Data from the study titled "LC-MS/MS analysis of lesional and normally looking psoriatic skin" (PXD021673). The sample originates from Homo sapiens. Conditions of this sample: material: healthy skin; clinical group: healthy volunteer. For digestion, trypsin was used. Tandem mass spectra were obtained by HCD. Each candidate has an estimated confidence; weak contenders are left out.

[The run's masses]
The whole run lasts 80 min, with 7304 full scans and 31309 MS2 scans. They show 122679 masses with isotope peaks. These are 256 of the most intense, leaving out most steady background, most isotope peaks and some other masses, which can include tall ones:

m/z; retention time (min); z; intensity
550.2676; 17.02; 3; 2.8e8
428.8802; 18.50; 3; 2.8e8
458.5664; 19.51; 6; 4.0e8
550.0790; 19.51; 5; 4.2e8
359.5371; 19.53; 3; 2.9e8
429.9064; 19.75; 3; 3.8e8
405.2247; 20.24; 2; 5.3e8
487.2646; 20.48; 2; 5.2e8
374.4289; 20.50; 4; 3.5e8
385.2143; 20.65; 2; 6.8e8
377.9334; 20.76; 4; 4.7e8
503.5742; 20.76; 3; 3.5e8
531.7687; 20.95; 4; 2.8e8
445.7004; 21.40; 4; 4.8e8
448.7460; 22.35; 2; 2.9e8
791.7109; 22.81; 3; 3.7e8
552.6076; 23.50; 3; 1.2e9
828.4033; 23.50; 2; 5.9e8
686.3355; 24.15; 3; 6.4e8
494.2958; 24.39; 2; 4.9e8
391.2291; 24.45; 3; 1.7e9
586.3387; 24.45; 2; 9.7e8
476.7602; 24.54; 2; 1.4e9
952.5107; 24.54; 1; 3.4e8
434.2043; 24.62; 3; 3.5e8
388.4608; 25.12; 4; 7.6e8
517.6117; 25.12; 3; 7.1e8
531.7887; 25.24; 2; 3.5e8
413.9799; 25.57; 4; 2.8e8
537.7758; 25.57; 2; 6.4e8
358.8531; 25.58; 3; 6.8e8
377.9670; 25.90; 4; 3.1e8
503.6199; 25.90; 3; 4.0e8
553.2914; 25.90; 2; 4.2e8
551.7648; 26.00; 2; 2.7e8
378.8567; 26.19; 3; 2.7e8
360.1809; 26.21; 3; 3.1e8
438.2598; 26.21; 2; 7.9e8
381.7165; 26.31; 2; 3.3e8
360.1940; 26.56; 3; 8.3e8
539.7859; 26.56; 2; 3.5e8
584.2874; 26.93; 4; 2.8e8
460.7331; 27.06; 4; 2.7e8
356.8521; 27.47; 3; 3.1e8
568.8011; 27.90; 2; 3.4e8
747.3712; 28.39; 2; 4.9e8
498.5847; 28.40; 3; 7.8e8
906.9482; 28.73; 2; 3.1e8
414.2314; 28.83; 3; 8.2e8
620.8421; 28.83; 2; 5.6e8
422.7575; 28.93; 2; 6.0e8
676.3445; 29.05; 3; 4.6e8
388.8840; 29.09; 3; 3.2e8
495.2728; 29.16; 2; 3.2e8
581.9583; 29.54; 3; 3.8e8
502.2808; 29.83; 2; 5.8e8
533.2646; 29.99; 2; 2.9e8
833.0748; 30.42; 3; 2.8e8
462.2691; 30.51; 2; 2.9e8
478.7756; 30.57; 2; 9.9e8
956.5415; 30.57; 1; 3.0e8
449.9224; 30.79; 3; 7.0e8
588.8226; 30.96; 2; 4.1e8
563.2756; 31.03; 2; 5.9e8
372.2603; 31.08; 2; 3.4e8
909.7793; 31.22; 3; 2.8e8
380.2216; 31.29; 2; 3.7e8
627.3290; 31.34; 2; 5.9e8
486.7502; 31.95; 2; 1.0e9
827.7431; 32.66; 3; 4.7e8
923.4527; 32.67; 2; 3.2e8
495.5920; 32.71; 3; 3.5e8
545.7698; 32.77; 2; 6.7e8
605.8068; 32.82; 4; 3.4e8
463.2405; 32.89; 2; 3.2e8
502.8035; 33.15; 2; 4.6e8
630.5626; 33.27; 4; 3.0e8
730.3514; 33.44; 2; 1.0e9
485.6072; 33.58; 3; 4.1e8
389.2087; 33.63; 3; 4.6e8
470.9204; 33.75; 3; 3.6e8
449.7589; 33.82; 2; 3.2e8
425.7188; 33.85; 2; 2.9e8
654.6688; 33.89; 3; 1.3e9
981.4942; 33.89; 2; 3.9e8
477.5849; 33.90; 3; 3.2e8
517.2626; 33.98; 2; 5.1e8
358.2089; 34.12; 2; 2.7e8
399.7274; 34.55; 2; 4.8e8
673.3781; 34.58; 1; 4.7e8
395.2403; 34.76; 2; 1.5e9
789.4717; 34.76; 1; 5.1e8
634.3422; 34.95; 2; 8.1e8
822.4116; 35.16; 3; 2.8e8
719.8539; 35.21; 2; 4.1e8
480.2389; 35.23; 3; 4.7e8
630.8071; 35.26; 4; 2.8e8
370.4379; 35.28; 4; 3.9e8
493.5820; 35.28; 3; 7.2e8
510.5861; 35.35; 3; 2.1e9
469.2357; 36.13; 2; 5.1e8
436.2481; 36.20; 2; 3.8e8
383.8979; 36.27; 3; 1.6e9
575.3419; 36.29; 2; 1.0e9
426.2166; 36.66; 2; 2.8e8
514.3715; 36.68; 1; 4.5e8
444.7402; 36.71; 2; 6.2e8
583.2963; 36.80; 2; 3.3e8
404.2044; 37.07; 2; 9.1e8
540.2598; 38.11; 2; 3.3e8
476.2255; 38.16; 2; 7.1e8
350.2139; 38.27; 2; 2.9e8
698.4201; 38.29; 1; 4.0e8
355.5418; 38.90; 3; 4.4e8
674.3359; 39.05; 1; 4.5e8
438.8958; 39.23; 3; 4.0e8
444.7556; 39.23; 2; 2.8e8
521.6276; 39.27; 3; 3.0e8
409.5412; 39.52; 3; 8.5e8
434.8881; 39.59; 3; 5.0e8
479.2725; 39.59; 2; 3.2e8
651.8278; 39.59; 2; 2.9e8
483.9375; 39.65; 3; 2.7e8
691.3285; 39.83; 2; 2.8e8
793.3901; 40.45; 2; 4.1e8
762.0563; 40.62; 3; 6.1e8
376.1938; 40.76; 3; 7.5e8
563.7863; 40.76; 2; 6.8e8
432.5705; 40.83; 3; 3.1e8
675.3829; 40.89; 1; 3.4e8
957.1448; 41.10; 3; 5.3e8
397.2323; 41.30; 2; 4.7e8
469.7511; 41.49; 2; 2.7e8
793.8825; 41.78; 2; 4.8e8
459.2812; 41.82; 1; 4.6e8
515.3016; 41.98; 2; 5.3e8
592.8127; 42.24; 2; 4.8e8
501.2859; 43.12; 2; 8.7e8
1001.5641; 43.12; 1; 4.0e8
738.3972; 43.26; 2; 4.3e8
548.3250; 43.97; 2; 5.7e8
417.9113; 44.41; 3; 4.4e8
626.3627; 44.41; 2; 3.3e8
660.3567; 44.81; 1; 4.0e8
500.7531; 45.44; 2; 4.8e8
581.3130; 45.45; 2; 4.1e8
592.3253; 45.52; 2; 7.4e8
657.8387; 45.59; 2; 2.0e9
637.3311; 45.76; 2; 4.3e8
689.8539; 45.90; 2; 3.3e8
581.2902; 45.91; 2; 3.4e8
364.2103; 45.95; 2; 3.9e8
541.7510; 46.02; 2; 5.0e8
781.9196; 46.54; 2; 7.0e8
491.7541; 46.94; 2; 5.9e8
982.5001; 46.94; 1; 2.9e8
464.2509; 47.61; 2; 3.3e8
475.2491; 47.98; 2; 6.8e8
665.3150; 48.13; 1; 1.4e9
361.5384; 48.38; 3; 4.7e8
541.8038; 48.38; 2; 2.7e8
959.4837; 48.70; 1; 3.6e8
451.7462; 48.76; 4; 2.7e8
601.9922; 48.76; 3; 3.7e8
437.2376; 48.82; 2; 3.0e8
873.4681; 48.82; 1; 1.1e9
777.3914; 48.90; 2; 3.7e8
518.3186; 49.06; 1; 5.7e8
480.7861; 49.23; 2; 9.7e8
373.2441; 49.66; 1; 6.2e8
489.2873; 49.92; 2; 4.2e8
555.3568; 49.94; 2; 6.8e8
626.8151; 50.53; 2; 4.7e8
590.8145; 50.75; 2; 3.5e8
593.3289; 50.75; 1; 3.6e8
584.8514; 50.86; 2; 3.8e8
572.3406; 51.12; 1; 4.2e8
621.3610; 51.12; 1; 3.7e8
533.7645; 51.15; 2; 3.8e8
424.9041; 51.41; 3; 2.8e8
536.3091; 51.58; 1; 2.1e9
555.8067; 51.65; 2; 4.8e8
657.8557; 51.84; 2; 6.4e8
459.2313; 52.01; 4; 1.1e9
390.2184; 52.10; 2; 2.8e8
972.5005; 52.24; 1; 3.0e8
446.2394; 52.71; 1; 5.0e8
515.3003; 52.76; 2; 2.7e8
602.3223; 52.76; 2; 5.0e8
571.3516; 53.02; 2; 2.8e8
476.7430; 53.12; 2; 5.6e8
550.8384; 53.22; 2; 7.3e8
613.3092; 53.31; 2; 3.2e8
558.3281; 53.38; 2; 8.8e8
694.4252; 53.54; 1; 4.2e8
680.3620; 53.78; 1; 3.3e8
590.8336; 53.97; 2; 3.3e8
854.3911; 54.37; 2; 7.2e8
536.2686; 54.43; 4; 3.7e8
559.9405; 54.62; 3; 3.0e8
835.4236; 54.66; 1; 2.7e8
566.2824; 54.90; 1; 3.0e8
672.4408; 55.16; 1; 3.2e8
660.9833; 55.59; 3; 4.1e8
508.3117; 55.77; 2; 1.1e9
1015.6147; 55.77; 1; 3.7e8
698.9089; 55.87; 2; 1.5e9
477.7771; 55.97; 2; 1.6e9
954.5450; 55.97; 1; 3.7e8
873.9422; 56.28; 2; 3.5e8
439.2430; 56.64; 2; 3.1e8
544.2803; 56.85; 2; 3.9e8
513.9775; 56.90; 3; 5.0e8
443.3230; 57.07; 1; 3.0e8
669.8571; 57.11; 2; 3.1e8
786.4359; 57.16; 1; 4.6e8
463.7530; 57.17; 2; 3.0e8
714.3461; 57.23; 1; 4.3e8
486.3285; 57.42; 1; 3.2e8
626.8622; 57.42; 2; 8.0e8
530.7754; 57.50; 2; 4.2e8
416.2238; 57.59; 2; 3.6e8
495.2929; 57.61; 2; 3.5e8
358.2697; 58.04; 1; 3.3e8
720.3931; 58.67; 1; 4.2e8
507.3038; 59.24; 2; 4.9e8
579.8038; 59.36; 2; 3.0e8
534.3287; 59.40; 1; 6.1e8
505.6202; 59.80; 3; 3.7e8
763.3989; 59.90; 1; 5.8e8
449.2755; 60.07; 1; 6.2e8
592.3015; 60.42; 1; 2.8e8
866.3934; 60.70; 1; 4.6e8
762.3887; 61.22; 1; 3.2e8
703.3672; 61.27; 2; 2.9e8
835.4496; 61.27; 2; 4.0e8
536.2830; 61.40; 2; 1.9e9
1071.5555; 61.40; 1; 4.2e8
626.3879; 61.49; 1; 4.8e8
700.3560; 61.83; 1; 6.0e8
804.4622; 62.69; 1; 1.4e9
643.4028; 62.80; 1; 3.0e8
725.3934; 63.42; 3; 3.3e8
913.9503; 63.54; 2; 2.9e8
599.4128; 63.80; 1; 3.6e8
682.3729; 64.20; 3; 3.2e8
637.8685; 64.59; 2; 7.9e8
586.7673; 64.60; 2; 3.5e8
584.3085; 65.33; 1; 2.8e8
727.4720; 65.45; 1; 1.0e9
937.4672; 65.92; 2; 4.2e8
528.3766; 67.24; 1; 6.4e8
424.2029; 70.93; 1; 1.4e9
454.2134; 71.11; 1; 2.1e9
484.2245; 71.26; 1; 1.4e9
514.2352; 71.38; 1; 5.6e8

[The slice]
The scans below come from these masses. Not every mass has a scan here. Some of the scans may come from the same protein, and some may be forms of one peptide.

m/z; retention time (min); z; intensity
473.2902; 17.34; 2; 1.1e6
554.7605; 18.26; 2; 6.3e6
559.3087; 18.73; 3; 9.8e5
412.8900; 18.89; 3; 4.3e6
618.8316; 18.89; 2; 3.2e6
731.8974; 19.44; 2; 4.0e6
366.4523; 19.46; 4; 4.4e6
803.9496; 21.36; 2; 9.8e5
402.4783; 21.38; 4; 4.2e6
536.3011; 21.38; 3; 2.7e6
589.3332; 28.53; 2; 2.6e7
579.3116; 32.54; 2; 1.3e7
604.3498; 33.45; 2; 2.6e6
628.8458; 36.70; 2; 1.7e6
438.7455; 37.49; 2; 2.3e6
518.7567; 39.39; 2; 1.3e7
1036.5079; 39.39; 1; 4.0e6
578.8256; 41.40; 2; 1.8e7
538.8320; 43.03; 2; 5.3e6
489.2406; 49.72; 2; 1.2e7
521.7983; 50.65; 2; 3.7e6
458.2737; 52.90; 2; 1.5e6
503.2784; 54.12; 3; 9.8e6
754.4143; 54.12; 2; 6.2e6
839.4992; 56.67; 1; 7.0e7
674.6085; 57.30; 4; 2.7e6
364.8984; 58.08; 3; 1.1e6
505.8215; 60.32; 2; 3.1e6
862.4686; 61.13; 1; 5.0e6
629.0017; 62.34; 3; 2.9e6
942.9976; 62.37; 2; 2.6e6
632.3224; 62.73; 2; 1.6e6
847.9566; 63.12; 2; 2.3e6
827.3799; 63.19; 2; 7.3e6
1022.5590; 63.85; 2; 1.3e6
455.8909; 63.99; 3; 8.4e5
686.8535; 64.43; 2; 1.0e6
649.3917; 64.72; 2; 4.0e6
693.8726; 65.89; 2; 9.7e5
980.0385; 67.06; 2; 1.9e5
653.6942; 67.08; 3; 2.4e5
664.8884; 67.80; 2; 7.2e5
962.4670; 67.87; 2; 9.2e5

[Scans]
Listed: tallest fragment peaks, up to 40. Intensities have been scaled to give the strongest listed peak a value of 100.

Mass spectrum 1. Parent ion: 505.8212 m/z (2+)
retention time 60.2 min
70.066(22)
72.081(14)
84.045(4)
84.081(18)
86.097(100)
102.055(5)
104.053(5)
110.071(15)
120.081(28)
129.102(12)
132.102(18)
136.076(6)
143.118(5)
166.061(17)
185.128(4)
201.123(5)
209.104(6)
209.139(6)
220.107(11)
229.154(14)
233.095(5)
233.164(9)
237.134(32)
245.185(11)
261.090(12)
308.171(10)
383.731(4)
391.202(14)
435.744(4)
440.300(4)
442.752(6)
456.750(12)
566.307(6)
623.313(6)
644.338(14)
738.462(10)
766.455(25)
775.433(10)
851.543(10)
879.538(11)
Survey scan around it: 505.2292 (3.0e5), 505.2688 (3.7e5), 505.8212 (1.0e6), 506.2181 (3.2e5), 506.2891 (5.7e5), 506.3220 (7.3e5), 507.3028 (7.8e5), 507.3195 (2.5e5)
Explained peaks: 86.097 immonium L/I, 766.455 b8, 70.066 immonium P, 132.102 y1, 245.185 y2, 879.538 b9, 851.543 a9, 738.462 a8, 143.118 a2, 440.300 b4, 383.731 b8^2
Peptide matches:
1. GLLRPGTALI [tentative, 40%]
From: Epiplakin (EPPK1, P58107), if the peptide is right

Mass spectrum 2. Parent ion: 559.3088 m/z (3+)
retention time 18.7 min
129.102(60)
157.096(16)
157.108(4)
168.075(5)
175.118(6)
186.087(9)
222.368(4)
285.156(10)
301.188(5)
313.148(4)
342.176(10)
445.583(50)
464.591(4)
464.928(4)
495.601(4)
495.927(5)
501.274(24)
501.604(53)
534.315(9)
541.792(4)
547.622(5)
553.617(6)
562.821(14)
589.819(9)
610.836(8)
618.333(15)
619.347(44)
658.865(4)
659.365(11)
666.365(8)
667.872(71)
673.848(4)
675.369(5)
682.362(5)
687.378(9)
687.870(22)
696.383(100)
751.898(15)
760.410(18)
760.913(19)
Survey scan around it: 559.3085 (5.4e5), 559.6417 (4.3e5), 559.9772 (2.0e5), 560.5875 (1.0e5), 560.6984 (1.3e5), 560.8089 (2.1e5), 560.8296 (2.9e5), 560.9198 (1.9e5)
Explained peaks: 696.383 y14^2, 667.872 y13^2, 129.102 a2, 619.347 y12^2, 687.870 y14-NH3^2, 760.913 y15^2+i, 760.410 y15^2, 157.096 b2, 751.898 y15-NH3^2, 562.821 y11^2, 659.365 y13-NH3^2, 285.156 b3, 342.176 b4, 186.087 int. QG, 534.315 y10^2, 610.836 y12-NH3^2, 175.118 y1, 301.188 y5^2, 464.928 y14^3+i, 157.108 y1-H2O, 464.591 y14^3
Peptide matches:
1. GVQGPP(+15.99)GPAGKP(+15.99)GRRGR [fair, 70%]
From: Collagen alpha-1(V) chain (COL5A1, P20908), if the peptide is right

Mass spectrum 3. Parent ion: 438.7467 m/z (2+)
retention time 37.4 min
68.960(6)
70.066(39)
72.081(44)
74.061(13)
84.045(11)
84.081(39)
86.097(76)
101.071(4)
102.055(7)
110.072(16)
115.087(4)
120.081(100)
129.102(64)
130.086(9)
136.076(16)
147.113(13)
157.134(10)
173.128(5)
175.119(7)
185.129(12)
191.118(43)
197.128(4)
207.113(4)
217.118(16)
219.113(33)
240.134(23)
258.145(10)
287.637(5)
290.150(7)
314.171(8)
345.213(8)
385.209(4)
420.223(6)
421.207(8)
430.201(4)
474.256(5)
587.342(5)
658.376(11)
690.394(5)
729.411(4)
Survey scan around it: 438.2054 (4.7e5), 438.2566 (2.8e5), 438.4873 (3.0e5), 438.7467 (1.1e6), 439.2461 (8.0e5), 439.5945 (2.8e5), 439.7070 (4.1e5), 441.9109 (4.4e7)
Explained peaks: 120.081 immonium F, 86.097 immonium L/I, 191.118 a2, 70.066 immonium P, 84.081 immonium K-NH3, 219.113 b2, 240.134 int. EK-H2O, 217.118 y2, 74.061 immonium T, 185.129 int. AL, 658.376 y6, 84.045 immonium E-H2O, 258.145 int. EK, 157.134 int. AL-CO, 345.213 y3, 314.171 int. ALE, 290.150 b3, 102.055 y1-H2O, 474.256 y4, 587.342 y5, 385.209 int. AALE, 729.411 y7
Peptide matches:
1. FAALEKPT [firm, 99%]
From: Spectrin beta chain, erythrocytic (SPTB, P11277)

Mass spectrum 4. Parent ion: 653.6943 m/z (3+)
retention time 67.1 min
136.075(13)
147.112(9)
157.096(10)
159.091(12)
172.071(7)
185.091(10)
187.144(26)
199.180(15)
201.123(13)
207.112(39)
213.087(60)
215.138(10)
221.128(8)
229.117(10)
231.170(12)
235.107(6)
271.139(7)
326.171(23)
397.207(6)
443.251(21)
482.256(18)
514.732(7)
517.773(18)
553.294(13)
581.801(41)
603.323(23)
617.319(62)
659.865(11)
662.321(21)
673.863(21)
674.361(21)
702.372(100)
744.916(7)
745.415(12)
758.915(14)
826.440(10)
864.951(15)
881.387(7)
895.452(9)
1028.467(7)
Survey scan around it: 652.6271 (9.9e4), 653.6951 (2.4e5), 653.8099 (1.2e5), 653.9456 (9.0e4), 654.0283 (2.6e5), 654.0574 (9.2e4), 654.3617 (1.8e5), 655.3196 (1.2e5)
Explained peaks: 702.372 b14^2, 617.319 b12^2, 213.087 int. PD, 581.801 b11^2, 326.171 int. LPD, 674.361 b13^2+i, 443.251 y4, 673.863 b13^2, 482.256 b8^2, 517.773 b9^2, 864.951 b17^2, 758.915 b15^2, 553.294 b10^2, 201.123 int. DL-CO, 231.170 y2, 185.091 int. PD-CO, 826.440 b7, 229.117 int. DL, 271.139 int. AAGA
Peptide matches:
1. RDELLAQHAAGALGLPDLV [firm, 99%]
From: Epiplakin (EPPK1, P58107)

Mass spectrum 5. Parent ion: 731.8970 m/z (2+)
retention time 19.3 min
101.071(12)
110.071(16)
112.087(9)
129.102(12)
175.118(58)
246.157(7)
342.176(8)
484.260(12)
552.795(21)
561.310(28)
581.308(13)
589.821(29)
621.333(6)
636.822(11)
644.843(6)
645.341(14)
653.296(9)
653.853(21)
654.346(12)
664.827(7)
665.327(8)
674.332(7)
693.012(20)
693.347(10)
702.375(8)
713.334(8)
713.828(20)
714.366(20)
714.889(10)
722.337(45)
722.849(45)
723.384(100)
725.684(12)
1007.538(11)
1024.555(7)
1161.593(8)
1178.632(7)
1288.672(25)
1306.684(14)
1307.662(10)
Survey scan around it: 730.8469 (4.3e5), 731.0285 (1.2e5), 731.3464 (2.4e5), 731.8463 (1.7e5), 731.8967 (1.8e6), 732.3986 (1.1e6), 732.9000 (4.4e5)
Explained peaks: 723.384 p-NH3^2, 175.118 y1, 589.821 y12^2, 561.310 y11^2, 1288.672 b14, 552.795 y11-NH3^2, 653.853 y13^2, 645.341 y13-NH3^2, 1306.684 y13, 581.308 y12-NH3^2, 129.102 a2, 101.071 immonium Q, 484.260 y4-NH3, 1007.538 y10-NH3, 112.087 immonium R-NH3, 342.176 b4, 1024.555 y10, 1178.632 y12, 644.843 b14^2
Peptide matches:
1. GVQGPP(+15.99)GPAGKP(+15.99)GRR [speculative, 35%]
From: Collagen alpha-1(V) chain (COL5A1, P20908), if the peptide is right

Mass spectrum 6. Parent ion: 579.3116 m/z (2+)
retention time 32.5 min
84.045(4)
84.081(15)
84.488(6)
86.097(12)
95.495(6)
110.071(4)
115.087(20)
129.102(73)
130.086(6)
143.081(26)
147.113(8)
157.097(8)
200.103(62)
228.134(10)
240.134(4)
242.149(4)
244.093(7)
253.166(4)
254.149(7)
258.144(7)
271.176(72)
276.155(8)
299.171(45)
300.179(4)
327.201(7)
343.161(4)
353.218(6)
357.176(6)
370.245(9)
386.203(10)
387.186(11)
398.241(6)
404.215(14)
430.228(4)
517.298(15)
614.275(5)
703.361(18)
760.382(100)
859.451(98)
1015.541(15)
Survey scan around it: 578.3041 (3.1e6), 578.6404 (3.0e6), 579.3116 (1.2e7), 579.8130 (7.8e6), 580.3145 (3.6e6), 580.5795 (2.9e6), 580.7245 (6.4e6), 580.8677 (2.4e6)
Explained peaks: 760.382 y7, 859.451 y8, 129.102 y1-H2O, 271.176 a4, 200.103 b3, 299.171 b4, 143.081 b2, 115.087 a2, 703.361 y6, 517.298 y4, 1015.541 y10, 84.081 immonium K-NH3, 404.215 y3, 86.097 immonium L/I, 387.186 y3-NH3, 228.134 int. AGV, 386.203 y3-H2O, 370.245 a5, 147.113 y1, 276.155 y2, 157.097 int. GV, 327.201 int. AGVV, 244.093 int. GGE, 258.144 y2-H2O, 357.176 int. GGEI, 398.241 b5, 130.086 y1-NH3, 343.161 int. VGGE, 430.228 y8^2, 242.149 int. IQ, 84.045 immonium E-H2O
Peptide matches:
1. AAGVVGGEIQEK [firm, 99%]
From: Epiplakin (EPPK1, P58107)

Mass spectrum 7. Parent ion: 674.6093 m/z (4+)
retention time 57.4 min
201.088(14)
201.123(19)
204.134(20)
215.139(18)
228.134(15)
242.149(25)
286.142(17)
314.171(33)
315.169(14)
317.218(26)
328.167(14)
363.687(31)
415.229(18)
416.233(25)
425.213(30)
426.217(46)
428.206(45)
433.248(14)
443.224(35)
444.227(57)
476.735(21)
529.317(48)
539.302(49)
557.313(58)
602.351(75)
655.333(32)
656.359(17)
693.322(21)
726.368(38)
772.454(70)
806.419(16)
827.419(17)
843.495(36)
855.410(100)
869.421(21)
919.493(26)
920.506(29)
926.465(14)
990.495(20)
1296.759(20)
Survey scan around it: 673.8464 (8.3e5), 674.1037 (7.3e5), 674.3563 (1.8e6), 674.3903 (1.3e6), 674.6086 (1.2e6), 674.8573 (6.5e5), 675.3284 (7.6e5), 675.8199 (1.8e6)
Explained peaks: no assignments
Peptide matches: unidentified

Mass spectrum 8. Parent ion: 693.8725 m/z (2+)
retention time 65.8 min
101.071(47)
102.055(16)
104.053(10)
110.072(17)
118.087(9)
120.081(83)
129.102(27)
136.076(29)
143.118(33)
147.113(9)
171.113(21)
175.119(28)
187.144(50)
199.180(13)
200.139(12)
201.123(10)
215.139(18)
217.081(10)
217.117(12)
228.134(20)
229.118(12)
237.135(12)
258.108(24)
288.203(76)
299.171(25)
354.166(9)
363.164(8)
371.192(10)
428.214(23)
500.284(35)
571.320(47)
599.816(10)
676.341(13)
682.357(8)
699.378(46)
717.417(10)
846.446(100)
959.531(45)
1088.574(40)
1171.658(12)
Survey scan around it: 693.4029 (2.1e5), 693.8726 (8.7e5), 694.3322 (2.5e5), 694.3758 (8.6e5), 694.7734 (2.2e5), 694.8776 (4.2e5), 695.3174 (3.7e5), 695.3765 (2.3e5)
Explained peaks: 846.446 y7, 120.081 immonium F, 288.203 y2, 101.071 immonium Q, 571.320 y5, 699.378 y6, 959.531 y8, 1088.574 y9, 500.284 y4, 143.118 a2, 175.119 y1, 299.171 b3, 258.108 int. QE, 428.214 b4, 171.113 b2, 102.055 immonium E, 229.118 int. DL, 201.123 int. DL-CO, 371.192 int. LQE, 599.816 y10-H2O^2, 682.357 y6-NH3
Peptide matches:
1. GLQELFQAPDLR [firm, 99%]
From: Alpha-2-antiplasmin (SERPINF2, P08697)

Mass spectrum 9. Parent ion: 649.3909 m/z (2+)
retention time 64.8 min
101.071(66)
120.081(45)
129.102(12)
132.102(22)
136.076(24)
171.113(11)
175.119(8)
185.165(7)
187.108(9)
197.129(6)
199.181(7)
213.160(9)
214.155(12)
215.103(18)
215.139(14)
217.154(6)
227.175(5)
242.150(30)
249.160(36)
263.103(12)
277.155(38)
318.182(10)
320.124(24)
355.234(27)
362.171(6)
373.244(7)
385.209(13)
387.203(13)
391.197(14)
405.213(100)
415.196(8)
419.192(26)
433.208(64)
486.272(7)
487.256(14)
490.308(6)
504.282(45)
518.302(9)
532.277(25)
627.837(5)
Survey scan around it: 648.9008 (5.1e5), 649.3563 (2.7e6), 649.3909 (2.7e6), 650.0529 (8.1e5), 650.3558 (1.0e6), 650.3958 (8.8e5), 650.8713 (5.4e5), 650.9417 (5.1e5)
Explained peaks: no assignments
Peptide matches: not identified

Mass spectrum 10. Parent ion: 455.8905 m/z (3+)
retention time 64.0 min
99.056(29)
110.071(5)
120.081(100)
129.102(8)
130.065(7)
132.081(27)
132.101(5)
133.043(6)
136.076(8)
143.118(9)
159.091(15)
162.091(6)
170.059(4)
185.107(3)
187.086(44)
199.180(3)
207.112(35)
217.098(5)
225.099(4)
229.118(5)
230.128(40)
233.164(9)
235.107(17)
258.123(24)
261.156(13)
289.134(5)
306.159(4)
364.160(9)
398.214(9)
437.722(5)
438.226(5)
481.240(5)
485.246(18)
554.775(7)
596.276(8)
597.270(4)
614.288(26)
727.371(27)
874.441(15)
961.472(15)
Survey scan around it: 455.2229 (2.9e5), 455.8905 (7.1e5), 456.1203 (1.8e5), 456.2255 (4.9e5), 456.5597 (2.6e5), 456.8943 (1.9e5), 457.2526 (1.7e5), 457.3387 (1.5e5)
Explained peaks: 120.081 immonium F, 230.128 a2, 207.112 int. FS-CO, 727.371 y6, 614.288 y5, 258.123 b2, 485.246 y4, 235.107 int. FS, 874.441 y7, 159.091 immonium W, 961.472 y8, 261.156 y2, 398.214 y3, 596.276 y5-H2O, 129.102 y1-H2O, 554.775 y9^2, 110.071 immonium H, 481.240 y8^2, 438.226 y7^2+i, 217.098 int. FS-H2O, 437.722 y7^2, 225.099 int. SH
Peptide matches:
1. AWFSFLESHNK [firm, 99%]
From: Astrocytic phosphoprotein PEA-15 (PEA15, Q15121)

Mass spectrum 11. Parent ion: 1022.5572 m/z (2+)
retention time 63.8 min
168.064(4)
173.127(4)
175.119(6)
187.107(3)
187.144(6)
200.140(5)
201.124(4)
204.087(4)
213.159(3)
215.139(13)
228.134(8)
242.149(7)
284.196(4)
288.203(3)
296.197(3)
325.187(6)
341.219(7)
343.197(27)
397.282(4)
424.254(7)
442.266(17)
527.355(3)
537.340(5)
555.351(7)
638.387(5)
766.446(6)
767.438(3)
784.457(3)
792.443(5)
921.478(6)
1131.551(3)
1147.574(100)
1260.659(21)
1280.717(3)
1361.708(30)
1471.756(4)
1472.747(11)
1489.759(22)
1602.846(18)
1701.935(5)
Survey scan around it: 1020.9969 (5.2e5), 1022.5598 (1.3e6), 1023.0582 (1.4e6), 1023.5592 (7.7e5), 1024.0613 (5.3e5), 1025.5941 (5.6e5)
Explained peaks: 1147.574 y9, 1361.708 y11, 343.197 b3, 1489.759 y12, 1260.659 y10, 1602.846 y13, 442.266 b4, 215.139 b2, 1472.747 y12-NH3, 228.134 int. QV, 424.254 b4-H2O, 555.351 b5, 341.219 int. LQV, 242.149 int. LQ, 187.144 a2, 175.119 y1, 766.446 b7-H2O, 921.478 y7, 325.187 b3-H2O, 200.140 int. QV-CO, 792.443 y6, 537.340 b5-H2O, 1471.756 y12-H2O, 213.159 int. VL, 784.457 b7, 288.203 y2, 527.355 a5
Peptide matches:
1. TLQVLQTLPEENYQVLR [firm, 99%]
From: Rho GTPase-activating protein 1 (ARHGAP1, Q07960)

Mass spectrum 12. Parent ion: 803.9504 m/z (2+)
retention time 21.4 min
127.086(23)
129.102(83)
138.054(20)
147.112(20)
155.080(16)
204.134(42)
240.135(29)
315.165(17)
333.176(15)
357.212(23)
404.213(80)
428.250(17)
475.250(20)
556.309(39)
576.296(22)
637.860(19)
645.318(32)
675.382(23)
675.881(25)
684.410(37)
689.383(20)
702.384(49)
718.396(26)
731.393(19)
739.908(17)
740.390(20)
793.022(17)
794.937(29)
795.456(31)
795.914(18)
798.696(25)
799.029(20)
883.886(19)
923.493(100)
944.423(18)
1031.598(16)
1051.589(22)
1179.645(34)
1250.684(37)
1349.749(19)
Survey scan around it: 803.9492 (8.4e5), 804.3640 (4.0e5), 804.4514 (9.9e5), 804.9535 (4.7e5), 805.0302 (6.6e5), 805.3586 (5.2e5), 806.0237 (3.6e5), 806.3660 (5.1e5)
Explained peaks: 923.493 y9, 129.102 y1-H2O, 404.213 y4, 702.384 b14^2, 204.134 y2, 556.309 b6, 684.410 b7, 1250.684 y13, 1179.645 y12, 240.135 b2-H2O, 794.937 p-H2O^2, 675.881 y14^2+i, 357.212 b3, 675.382 y14^2, 576.296 y6, 1051.589 y10, 475.250 y5, 147.112 y1, 689.383 y7, 637.860 b13^2, 1349.749 y14, 731.393 y15-NH3^2, 315.165 y3-H2O, 428.250 b4, 739.908 y15^2, 1031.598 b10, 333.176 y3
Peptide matches:
1. KEVAGAKPHITAAEGK [firm, 99%]
From: MICOS complex subunit MIC60 (IMMT, Q16891)

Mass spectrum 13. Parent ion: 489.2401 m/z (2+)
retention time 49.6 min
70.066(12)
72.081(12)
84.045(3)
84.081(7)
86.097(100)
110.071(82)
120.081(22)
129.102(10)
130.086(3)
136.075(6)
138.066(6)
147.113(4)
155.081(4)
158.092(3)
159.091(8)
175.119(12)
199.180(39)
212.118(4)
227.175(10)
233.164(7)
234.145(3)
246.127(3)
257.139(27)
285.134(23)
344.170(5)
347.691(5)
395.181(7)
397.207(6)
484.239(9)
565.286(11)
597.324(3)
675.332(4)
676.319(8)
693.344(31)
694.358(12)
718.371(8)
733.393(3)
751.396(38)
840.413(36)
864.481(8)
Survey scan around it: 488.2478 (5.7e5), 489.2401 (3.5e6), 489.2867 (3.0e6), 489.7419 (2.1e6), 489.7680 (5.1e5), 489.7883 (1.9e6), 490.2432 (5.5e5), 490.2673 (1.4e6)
Explained peaks: 110.071 immonium H, 840.413 y6, 693.344 y5, 257.139 a2, 285.134 b2, 120.081 immonium F, 175.119 y1, 565.286 y4, 159.091 immonium W, 676.319 y5-NH3, 395.181 b3-H2O, 344.170 y2-NH3, 158.092 y1-NH3, 84.045 immonium Q-NH3
Peptide matches:
1. HFQGFWR [firm, 99%]
From: Alpha-2-antiplasmin (SERPINF2, P08697)

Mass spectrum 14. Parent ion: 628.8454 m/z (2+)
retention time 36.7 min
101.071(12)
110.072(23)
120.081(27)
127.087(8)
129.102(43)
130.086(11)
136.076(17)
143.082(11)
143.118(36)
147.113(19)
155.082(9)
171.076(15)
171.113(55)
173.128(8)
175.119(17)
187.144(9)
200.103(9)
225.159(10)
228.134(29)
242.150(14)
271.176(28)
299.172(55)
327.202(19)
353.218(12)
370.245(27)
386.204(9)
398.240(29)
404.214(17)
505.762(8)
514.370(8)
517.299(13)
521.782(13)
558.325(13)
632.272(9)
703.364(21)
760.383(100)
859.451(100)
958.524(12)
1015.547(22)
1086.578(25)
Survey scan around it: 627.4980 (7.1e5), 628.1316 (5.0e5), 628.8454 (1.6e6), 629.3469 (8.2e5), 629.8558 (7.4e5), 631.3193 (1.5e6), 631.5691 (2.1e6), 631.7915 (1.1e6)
Relative to scan 6, the neutral mass is about 99.07 Da heavier. The peaks in common include that scan's y1, y3, y4, y6, y7, y8 and y10. Shifted by that mass: that scan's b2 to 242.150 (b3 here), b3 to 299.172 (b4 here), b4 to 398.240 (b5 here).
Explained peaks: 859.451 y8, 760.383 y7, 299.172 b4, 171.113 b2, 129.102 y1-H2O, 143.118 a2, 398.240 b5, 228.134 int. AGV, 271.176 a4, 370.245 a5, 1086.578 y11, 1015.547 y10, 703.364 y6, 327.202 int. AGVV, 147.113 y1, 404.214 y3, 242.150 b3, 517.299 y4, 101.071 immonium Q, 958.524 y9, 130.086 y1-NH3, 143.082 int. AA, 200.103 int. AAG, 386.204 y3-H2O
Peptide matches:
1. VAAGVVGGEIQEK [firm, 99%]
From: Epiplakin (EPPK1, P58107)

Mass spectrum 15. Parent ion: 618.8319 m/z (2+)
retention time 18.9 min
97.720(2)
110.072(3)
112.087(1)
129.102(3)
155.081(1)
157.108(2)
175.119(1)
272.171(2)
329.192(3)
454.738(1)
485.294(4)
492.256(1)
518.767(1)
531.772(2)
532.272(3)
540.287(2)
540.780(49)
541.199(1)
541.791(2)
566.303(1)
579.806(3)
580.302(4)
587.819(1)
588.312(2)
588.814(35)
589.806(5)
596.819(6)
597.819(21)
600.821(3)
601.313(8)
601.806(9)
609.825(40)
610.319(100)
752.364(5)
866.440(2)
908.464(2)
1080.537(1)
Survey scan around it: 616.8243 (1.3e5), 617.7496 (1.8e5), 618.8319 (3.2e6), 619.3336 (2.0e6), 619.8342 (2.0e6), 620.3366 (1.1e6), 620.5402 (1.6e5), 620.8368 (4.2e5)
Explained peaks: 610.319 p-NH3^2, 609.825 p-H2O^2, 752.364 b8, 485.294 y4, 329.192 y3, 532.272 b11^2+i, 157.108 y1-H2O, 531.772 b11^2, 908.464 b9, 272.171 y2, 541.791 y10^2, 175.119 y1, 112.087 immonium R-NH3, 454.738 b9^2, 566.303 b6, 155.081 b2
Peptide matches:
1. GPTGPRGERGPR [firm, 99%]
From: Collagen alpha-1(V) chain (COL5A1, P20908)

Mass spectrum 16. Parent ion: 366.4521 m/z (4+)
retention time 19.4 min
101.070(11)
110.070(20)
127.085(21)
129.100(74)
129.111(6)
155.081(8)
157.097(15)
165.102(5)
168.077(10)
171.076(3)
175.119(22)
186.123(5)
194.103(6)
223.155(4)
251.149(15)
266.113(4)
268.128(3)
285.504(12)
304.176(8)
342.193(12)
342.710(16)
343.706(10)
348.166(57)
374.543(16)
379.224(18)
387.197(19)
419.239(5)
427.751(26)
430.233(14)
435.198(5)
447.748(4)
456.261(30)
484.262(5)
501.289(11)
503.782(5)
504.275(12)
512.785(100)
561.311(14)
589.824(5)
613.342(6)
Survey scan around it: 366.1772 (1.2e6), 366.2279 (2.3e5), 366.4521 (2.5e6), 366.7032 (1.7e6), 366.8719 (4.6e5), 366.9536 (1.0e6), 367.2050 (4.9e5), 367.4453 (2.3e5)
Explained peaks: 512.785 y10^2, 129.100 a2, 456.261 y9^2, 427.751 y8^2, 175.119 y1, 379.224 y7^2, 374.543 y11^3, 251.149 y4^2, 157.097 b2, 561.311 y11^2, 430.233 b14^3, 342.193 y10^3, 285.504 y8^3, 504.275 y10-NH3^2, 101.070 immonium Q, 501.289 y4, 343.706 y6^2, 155.081 int. GP, 484.262 y4-NH3, 589.824 y12^2, 419.239 y8-NH3^2, 186.123 int. GK, 447.748 y9-NH3^2, 268.128 b3-NH3, 171.076 int. P(+15.99)G
Peptide matches:
1. GVQGPP(+15.99)GPAGKP(+15.99)GRR [fair, 75%]
From: Collagen alpha-1(V) chain (COL5A1, P20908), if the peptide is right

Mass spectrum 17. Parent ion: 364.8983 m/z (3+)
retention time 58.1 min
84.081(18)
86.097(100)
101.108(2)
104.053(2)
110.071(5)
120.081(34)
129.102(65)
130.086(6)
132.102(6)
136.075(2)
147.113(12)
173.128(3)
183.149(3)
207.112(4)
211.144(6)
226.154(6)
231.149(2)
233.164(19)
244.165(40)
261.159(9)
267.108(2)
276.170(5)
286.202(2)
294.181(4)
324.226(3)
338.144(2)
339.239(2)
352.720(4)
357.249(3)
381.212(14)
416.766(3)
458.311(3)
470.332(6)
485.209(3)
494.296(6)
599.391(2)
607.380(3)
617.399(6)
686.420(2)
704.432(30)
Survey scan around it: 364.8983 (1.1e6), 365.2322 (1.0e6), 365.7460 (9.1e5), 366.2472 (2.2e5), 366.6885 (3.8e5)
Explained peaks: 86.097 immonium L/I, 129.102 y1-H2O, 120.081 immonium F, 704.432 y6, 233.164 a2, 84.081 immonium K-NH3, 381.212 y3, 147.113 y1, 261.159 b2, 494.296 y4, 211.144 int. PL, 226.154 int. KP, 130.086 y1-NH3, 276.170 y2-H2O, 352.720 y6^2, 294.181 y2, 183.149 int. PL-CO, 607.380 y5, 324.226 int. PLI, 416.766 y7^2, 599.391 b5, 686.420 y6-H2O, 339.239 int. KPL, 101.108 immonium K
Peptide matches:
1. LFKPLISFK [firm, 99%]
From: Rho GTPase-activating protein 1 (ARHGAP1, Q07960)

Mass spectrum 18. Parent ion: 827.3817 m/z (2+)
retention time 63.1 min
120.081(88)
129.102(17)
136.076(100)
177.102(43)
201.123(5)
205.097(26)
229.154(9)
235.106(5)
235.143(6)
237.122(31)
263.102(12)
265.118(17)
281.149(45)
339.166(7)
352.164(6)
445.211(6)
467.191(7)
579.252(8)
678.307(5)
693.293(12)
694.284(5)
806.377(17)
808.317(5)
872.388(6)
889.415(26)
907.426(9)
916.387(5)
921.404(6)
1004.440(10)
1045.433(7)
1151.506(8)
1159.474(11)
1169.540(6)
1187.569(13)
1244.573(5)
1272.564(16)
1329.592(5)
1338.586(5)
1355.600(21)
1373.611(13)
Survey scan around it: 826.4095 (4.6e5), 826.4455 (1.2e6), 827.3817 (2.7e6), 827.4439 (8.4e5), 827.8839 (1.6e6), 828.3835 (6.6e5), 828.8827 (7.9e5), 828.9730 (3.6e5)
Explained peaks: 136.076 immonium Y, 120.081 immonium F, 281.149 y2, 177.102 a2, 237.122 int. TY-CO, 205.097 b2, 1355.600 b12-H2O, 265.118 int. TY, 1272.564 b11, 1373.611 b12, 1187.569 y10, 263.102 int. FD, 693.293 int. PNTHEN, 1159.474 b10, 579.252 int. PNTHE, 467.191 b4, 1045.433 b9, 352.164 b3, 678.307 b12-H2O^2, 1244.573 a11, 235.106 int. FD-CO, 916.387 b8
Peptide matches:
1. GFFDPNTHENLTYV [firm, 99%]
From: Epiplakin (EPPK1, P58107)

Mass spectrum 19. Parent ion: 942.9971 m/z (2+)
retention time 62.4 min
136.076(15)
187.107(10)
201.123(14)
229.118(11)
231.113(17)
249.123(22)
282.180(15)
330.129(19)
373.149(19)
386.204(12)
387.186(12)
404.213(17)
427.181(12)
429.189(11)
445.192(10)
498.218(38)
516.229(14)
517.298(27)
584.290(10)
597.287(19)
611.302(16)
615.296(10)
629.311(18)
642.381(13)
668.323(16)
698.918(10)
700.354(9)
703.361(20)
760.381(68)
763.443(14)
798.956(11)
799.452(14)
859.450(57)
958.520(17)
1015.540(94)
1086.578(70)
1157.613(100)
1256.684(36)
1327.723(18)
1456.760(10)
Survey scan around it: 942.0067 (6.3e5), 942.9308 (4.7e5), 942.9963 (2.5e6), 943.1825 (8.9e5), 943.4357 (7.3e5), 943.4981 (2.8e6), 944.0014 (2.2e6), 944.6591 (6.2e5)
Against scan 14, this peptide measures about 628.30 Da heavier. Recurring here: scan 14's y3, y4, y6, y7, y8, y9, y10 and y11.
Explained peaks: 1157.613 y12, 1015.540 y10, 1086.578 y11, 760.381 y7, 859.450 y8, 1256.684 y13, 517.298 y4, 703.361 y6, 330.129 int. EEA, 629.311 b6, 1327.723 y14, 958.520 y9, 404.213 y3, 611.302 b6-H2O, 282.180 b3-H2O, 201.123 b2, 386.204 y3-H2O, 387.186 y3-NH3, 229.118 int. VE, 187.107 int. SV, 1456.760 y15, 445.192 int. SVEE
Peptide matches:
1. LSVEEAVAAGVVGGEIQEK [firm, 99%]
From: Epiplakin (EPPK1, P58107)

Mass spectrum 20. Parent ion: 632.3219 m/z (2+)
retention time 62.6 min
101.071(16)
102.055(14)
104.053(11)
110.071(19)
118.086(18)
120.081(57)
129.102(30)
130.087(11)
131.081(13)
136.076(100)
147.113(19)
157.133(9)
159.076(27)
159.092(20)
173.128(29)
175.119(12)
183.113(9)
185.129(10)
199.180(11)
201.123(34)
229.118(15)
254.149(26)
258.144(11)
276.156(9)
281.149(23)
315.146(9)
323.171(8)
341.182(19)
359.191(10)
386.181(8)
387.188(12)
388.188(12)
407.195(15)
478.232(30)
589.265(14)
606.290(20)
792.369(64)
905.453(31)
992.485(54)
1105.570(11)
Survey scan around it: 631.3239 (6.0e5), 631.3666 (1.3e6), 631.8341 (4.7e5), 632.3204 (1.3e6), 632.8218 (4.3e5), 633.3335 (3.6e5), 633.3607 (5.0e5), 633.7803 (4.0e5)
Explained peaks: 792.369 y6, 992.485 y8, 201.123 int. SL, 905.453 y7, 129.102 y1-H2O, 478.232 y4, 173.128 int. SL-CO, 159.076 b2, 254.149 b3-H2O, 606.290 y5, 159.092 immonium W, 341.182 b4-H2O, 147.113 y1, 101.071 immonium Q, 407.195 y3, 102.055 immonium E, 589.265 y5-NH3, 131.081 a2, 104.053 immonium M, 130.087 y1-NH3, 258.144 y2-H2O, 1105.570 y9, 359.191 b4, 183.113 int. SL-H2O, 276.156 y2, 315.146 int. WQ, 386.181 int. WQA
Peptide matches:
1. ASLSLWQAMEK [firm, 99%]
From: Epiplakin (EPPK1, P58107)

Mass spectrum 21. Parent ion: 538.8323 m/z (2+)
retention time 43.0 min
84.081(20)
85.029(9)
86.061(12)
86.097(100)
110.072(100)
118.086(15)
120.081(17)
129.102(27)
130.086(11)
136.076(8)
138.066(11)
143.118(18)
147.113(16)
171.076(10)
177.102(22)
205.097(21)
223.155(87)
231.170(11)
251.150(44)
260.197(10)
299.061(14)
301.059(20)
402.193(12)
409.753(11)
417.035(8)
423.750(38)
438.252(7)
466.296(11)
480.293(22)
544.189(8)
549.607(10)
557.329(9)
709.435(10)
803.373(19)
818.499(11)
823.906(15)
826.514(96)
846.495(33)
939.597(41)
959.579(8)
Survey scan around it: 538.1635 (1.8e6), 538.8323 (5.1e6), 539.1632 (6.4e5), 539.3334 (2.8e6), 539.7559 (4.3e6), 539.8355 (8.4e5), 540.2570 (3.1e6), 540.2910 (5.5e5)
Explained peaks: 86.097 immonium L/I, 110.072 immonium H, 826.514 y8, 223.155 a2, 251.150 b2, 939.597 y9, 423.750 b8^2, 846.495 b8, 480.293 b9^2, 118.086 y1, 231.170 y2, 818.499 a8, 557.329 y6, 959.579 b9
Peptide matches:
1. HILRPGTALV [firm, 98%]
From: Epiplakin (EPPK1, P58107)

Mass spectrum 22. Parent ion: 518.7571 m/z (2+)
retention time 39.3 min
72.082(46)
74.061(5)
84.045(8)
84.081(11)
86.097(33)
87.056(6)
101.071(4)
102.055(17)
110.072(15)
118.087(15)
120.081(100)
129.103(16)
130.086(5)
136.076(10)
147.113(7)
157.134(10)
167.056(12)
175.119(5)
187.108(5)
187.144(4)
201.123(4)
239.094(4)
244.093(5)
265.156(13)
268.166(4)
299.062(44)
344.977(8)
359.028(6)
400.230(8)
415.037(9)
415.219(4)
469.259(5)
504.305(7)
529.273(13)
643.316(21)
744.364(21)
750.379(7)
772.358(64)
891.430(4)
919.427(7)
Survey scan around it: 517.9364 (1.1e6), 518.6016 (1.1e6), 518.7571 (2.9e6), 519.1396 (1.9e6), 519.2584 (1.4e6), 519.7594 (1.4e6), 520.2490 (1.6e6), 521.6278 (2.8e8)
Explained peaks: 120.081 immonium F, 772.358 b7, 72.082 immonium V, 744.364 a7, 643.316 b6, 102.055 immonium E, 118.087 y1, 265.156 y2, 529.273 b5, 400.230 b4, 84.045 immonium E-H2O, 919.427 b8, 87.056 immonium N, 244.093 int. EN, 74.061 immonium T, 891.430 a8
Peptide matches:
1. RTAAENEFV [firm, 99%]
From: Keratin, type II cytoskeletal 6C (KRT6C, P48668) (or a close relative)

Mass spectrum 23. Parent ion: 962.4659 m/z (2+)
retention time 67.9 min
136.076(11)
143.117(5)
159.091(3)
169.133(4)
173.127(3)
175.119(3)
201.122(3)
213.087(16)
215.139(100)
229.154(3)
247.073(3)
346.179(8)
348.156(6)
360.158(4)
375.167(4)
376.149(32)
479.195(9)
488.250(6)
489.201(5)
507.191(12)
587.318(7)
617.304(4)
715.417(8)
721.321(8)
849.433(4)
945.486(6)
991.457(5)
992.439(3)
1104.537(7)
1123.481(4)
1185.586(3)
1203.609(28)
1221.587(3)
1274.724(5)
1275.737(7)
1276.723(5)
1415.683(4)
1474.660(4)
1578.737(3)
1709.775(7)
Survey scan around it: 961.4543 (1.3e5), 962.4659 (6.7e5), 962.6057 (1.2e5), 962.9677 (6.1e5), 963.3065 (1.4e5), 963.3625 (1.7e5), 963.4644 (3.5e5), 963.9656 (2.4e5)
Explained peaks: 215.139 y2, 376.149 int. PDY, 1203.609 b10, 213.087 int. PD, 507.191 int. PDYM, 136.076 immonium Y, 346.179 y3, 721.321 y6, 587.318 int. PNYIV, 1104.537 b9, 1709.775 b14, 488.250 int. PNYI, 991.457 b8, 489.201 b4, 375.167 int. PNY, 360.158 b3, 1415.683 b12, 1578.737 b13, 247.073 b2, 1185.586 b10-H2O
Peptide matches:
1. MDLEKPNYIVPDYMPV [firm, 99%]
From: Cytoplasmic dynein 1 heavy chain 1 (DYNC1H1, Q14204)

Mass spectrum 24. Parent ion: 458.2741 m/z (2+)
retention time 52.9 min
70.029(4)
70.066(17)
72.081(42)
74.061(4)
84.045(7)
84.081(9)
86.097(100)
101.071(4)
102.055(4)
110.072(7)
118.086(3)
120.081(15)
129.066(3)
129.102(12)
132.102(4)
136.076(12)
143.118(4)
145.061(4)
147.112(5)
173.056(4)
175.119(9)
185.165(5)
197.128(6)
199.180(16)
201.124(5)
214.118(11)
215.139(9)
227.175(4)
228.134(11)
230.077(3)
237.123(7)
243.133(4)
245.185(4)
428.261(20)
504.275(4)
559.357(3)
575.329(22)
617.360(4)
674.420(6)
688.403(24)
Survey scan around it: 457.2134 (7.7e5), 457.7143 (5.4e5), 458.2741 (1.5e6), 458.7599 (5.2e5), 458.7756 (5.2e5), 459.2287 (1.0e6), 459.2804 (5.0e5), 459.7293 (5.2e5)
Explained peaks: 86.097 immonium L/I, 72.081 immonium V, 575.329 y5, 428.261 y4, 70.066 immonium P, 120.081 immonium F, 228.134 b3, 175.119 y1, 197.128 int. PV, 101.071 a2, 129.066 b2
Peptide matches:
1. AGVIFPVGR [fair, 75%]
From: Core histone macro-H2A.1 (MACROH2A1, O75367) (or a close relative), if the peptide is right

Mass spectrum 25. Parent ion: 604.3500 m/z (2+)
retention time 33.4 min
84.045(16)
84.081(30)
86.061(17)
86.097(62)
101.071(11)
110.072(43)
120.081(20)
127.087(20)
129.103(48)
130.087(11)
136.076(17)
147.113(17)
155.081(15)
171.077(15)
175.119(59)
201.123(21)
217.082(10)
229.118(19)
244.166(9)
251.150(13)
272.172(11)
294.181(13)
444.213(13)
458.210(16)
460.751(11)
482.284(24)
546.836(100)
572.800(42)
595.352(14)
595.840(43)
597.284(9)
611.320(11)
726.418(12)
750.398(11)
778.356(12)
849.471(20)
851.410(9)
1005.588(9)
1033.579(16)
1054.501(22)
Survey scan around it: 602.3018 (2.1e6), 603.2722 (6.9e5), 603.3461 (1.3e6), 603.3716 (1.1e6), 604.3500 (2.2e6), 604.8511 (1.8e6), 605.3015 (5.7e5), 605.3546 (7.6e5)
Explained peaks: 546.836 y9^2, 86.097 immonium L/I, 175.119 y1, 595.840 p-NH3^2, 110.072 immonium H, 482.284 y4, 201.123 a2, 849.471 y7-NH3, 229.118 b2, 1033.579 b9, 84.045 immonium E-H2O, 726.418 b6, 750.398 y6-NH3, 460.751 b8^2, 611.320 y5, 1005.588 a9
Peptide matches:
1. DLIVREHGIR [firm, 99%]
From: Epiplakin (EPPK1, P58107)

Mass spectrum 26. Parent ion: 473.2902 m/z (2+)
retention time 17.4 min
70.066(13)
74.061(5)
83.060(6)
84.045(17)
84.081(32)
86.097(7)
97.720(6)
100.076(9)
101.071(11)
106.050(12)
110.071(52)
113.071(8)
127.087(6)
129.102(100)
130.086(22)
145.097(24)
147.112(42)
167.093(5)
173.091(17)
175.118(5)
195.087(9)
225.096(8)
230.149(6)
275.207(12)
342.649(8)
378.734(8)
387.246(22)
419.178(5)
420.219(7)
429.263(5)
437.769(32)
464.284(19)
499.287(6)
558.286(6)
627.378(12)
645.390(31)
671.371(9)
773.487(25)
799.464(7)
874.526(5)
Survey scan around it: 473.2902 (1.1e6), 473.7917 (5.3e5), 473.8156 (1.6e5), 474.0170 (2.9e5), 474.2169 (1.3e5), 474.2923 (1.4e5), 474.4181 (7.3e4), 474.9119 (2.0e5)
Explained peaks: no assignments
Peptide matches: no peptide assigned

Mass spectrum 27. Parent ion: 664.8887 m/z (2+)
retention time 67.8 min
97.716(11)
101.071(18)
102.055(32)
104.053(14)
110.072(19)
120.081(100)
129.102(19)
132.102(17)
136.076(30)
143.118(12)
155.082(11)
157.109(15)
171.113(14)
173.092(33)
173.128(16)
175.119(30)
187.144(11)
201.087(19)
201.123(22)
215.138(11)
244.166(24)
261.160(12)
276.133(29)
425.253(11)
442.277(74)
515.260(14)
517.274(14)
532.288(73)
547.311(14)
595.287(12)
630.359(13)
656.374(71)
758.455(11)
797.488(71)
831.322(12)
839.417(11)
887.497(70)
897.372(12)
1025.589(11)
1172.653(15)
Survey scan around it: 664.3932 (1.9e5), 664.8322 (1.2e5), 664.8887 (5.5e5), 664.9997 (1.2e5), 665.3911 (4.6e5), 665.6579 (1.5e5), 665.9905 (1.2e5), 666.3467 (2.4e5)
Explained peaks: 120.081 immonium F, 442.277 y4, 532.288 b4, 797.488 y7, 656.374 p-NH3^2, 887.497 b7, 102.055 immonium E, 175.119 y1, 157.109 y1-H2O, 515.260 b4-NH3, 171.113 int. LG, 261.160 int. FL, 143.118 int. LG-CO, 425.253 y4-NH3, 758.455 b6, 1025.589 y9
Peptide matches:
1. RFLDLLEPLGR [firm, 99%]
From: Spectrin beta chain, erythrocytic (SPTB, P11277)

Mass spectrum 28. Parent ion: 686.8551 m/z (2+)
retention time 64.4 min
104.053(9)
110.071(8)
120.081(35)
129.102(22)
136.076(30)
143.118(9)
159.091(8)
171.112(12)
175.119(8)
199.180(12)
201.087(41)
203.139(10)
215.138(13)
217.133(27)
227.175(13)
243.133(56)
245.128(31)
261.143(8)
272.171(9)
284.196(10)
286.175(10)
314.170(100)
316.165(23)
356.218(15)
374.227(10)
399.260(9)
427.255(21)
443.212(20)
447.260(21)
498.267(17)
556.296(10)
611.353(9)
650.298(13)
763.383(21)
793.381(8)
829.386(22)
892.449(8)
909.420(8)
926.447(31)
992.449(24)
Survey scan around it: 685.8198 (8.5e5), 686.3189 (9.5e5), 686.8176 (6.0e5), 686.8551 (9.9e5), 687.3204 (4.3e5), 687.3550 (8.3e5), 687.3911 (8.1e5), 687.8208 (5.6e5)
Explained peaks: 120.081 immonium F, 926.447 b8, 136.076 immonium Y, 316.165 int. PFA, 763.383 b7, 447.260 y4, 650.298 b6, 203.139 y2, 110.071 immonium H, 909.420 b8-NH3
Peptide matches:
1. AHQANQLYPFAI [fair, 75%]
From: Cytoplasmic dynein 1 heavy chain 1 (DYNC1H1, Q14204), if the peptide is right

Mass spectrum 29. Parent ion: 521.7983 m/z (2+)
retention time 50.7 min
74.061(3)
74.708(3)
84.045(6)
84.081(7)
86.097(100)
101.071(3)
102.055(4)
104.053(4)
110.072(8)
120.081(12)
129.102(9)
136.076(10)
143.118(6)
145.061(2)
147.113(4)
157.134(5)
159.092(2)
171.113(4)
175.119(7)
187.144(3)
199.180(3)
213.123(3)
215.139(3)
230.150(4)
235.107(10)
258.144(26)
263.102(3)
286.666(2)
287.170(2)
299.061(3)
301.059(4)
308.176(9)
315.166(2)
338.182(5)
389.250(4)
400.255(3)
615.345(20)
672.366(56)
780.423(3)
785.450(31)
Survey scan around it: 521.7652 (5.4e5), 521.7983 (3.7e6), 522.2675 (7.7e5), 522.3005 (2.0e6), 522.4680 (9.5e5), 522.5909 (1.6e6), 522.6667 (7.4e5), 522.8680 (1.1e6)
Explained peaks: 86.097 immonium L/I, 672.366 y6, 785.450 y7, 258.144 b3, 615.345 y5, 308.176 y5^2, 175.119 y1, 84.045 immonium E-H2O, 143.118 int. GI-CO, 230.150 a3, 171.113 int. GI, 389.250 y3, 102.055 immonium E, 187.144 int. TL-CO, 74.061 immonium T, 215.139 int. TL, 145.061 b2
Peptide matches:
1. SGILGPETLR [firm, 99%]
From: Epiplakin (EPPK1, P58107)

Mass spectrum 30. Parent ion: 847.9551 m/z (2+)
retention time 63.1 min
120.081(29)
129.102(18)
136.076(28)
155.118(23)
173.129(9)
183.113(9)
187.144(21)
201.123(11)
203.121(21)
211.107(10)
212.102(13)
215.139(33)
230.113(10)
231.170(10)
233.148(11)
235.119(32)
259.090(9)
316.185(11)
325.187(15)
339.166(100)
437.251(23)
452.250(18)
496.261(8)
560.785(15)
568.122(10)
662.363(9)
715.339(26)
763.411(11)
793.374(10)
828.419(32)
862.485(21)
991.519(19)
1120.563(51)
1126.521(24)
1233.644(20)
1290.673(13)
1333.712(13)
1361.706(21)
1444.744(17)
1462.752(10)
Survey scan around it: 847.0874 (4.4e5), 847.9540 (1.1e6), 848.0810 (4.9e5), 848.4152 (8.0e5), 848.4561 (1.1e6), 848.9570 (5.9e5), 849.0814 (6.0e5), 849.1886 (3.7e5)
Explained peaks: 1120.563 b10, 215.139 y2-H2O, 136.076 immonium Y, 1361.706 b13, 862.485 b8, 1233.644 b11, 991.519 b9, 1444.744 b14-H2O, 560.785 b10^2, 212.102 int. AGT-H2O, 1290.673 b12, 1333.712 a13, 763.411 b7, 233.148 y2, 316.185 y3-H2O, 1462.752 b14, 230.113 int. AGT, 662.363 b6, 496.261 b9^2
Peptide matches:
1. YRAGTLTVEELGATLT [firm, 99%]
From: Epiplakin (EPPK1, P58107)

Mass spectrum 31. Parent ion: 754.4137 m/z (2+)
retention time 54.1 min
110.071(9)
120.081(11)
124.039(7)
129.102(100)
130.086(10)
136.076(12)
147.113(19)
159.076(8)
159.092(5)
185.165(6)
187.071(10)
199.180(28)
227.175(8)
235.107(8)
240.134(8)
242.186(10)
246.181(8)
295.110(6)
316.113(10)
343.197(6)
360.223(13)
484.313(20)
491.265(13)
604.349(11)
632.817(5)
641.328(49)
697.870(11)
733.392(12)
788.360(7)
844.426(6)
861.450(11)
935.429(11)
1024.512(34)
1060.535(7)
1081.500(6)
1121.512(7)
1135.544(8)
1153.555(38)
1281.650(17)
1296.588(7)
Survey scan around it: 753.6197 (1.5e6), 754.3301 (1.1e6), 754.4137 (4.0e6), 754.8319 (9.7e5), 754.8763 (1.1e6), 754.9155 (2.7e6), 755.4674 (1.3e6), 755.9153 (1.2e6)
Explained peaks: 129.102 y1-H2O, 641.328 y10^2, 1153.555 y9, 1024.512 y8, 199.180 a2, 484.313 b4, 147.113 y1, 1281.650 y10, 360.223 y3, 491.265 y4, 733.392 y6, 136.076 immonium Y, 861.450 y7, 604.349 y5, 697.870 y11^2, 130.086 y1-NH3, 242.186 int. LK, 1135.544 y9-H2O, 227.175 b2, 246.181 y2, 844.426 y7-NH3, 343.197 y3-NH3, 632.817 y10-NH3^2
Peptide matches:
1. LLKEYQELMNVK [firm, 99%]
From: Keratin, type II cytoskeletal 6C (KRT6C, P48668) (or a close relative)

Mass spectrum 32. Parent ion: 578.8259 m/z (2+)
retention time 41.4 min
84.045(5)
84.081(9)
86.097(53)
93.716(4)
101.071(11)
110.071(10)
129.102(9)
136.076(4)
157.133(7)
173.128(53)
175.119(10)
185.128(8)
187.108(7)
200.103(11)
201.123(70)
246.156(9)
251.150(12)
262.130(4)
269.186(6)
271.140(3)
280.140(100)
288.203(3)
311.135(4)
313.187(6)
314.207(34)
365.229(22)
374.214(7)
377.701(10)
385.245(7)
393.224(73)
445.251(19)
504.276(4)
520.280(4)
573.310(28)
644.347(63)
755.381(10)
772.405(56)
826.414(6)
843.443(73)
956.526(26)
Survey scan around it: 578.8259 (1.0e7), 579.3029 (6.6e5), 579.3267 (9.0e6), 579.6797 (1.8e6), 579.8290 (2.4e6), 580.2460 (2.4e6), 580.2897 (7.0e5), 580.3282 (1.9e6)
Explained peaks: 843.443 y8, 201.123 b2, 644.347 y6, 772.405 y7, 173.128 a2, 86.097 immonium L/I, 314.207 b3, 573.310 y5, 956.526 y9, 445.251 y4, 101.071 immonium Q, 200.103 int. AQ, 175.119 y1, 755.381 y7-NH3, 246.156 y2, 185.128 int. LA, 374.214 y3, 157.133 int. LA-CO, 385.245 b4, 826.414 y8-NH3, 313.187 int. LAQ, 84.045 immonium Q-NH3, 271.140 int. AQA
Peptide matches:
1. SLLAQAQAQAR [firm, 99%]
From: Epiplakin (EPPK1, P58107)

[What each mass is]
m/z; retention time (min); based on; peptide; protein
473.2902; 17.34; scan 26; unknown; -
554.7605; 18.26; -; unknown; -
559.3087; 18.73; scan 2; GVQGPP(+15.99)GPAGKP(+15.99)GRRGR (uncertain); COL5A1, if the peptide is right
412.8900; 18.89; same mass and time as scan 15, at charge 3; GPTGPRGERGPR; COL5A1
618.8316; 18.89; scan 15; GPTGPRGERGPR; COL5A1
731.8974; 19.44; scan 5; GVQGPP(+15.99)GPAGKP(+15.99)GRR (only a guess); COL5A1, if the peptide is right
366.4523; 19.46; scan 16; GVQGPP(+15.99)GPAGKP(+15.99)GRR (uncertain); COL5A1, if the peptide is right
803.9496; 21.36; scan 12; KEVAGAKPHITAAEGK; IMMT
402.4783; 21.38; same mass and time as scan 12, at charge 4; KEVAGAKPHITAAEGK; IMMT
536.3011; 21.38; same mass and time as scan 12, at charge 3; KEVAGAKPHITAAEGK; IMMT
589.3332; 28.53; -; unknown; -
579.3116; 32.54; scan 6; AAGVVGGEIQEK; EPPK1
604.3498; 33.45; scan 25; DLIVREHGIR; EPPK1
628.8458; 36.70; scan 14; VAAGVVGGEIQEK; EPPK1
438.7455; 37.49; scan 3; FAALEKPT; SPTB
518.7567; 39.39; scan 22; RTAAENEFV; KRT6C (or a close relative)
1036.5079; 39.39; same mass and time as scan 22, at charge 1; RTAAENEFV; KRT6C (or a close relative)
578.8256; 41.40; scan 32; SLLAQAQAQAR; EPPK1
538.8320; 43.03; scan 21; HILRPGTALV; EPPK1
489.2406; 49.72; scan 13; HFQGFWR; SERPINF2
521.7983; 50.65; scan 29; SGILGPETLR; EPPK1
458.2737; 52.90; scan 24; AGVIFPVGR (uncertain); MACROH2A1 (or a close relative), if the peptide is right
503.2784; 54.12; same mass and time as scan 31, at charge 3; LLKEYQELMNVK; KRT6C (or a close relative)
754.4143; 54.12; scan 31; LLKEYQELMNVK; KRT6C (or a close relative)
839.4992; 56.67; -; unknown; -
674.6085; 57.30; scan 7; unknown; -
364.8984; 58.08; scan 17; LFKPLISFK; ARHGAP1
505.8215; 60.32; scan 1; GLLRPGTALI (only a guess); EPPK1, if the peptide is right
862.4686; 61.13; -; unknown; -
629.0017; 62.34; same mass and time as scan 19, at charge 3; LSVEEAVAAGVVGGEIQEK; EPPK1
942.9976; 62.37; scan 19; LSVEEAVAAGVVGGEIQEK; EPPK1
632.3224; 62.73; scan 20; ASLSLWQAMEK; EPPK1
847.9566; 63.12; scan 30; YRAGTLTVEELGATLT; EPPK1
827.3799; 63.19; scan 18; GFFDPNTHENLTYV; EPPK1
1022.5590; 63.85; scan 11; TLQVLQTLPEENYQVLR; ARHGAP1
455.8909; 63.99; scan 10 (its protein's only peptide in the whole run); AWFSFLESHNK; PEA15 (rests on one peptide)
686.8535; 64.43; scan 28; AHQANQLYPFAI (uncertain); DYNC1H1, if the peptide is right
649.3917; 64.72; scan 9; unknown; -
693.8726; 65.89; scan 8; GLQELFQAPDLR; SERPINF2
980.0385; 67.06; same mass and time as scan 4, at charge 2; RDELLAQHAAGALGLPDLV; EPPK1
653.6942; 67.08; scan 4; RDELLAQHAAGALGLPDLV; EPPK1
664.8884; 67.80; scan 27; RFLDLLEPLGR; SPTB
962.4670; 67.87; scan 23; MDLEKPNYIVPDYMPV; DYNC1H1

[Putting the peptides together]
- Scans 3 and 27: 2 peptides of Spectrin beta chain, erythrocytic (SPTB, P11277). These scans cover residues 1459-1469 and 2065-2072 of its 2137 residues.
- Scans 4, 6, 14, 18, 19, 20, 21, 25, 29, 30 and 32: 11 peptides of Epiplakin (EPPK1, P58107). These scans cover residues 1334-1344, 1594-1603, 1670-1679, 2281-2299, 2385-2398, 2475-2501, 2673-2691 and 2725-2734 of its 5088 residues. Scan 1 may belong here too.
- Scans 8 and 13: 2 peptides of Alpha-2-antiplasmin (SERPINF2, P08697). These scans cover residues 236-242 and 355-366 of its 491 residues.
- Scans 11 and 17: 2 peptides of Rho GTPase-activating protein 1 (ARHGAP1, Q07960). These scans cover residues 173-181 and 353-369 of its 439 residues.
- Scans 22 and 31: 2 peptides of Keratin, type II cytoskeletal 6C (KRT6C, P48668). These scans cover residues 260-268 and 444-455 of its 564 residues. Each could also come from a close relative.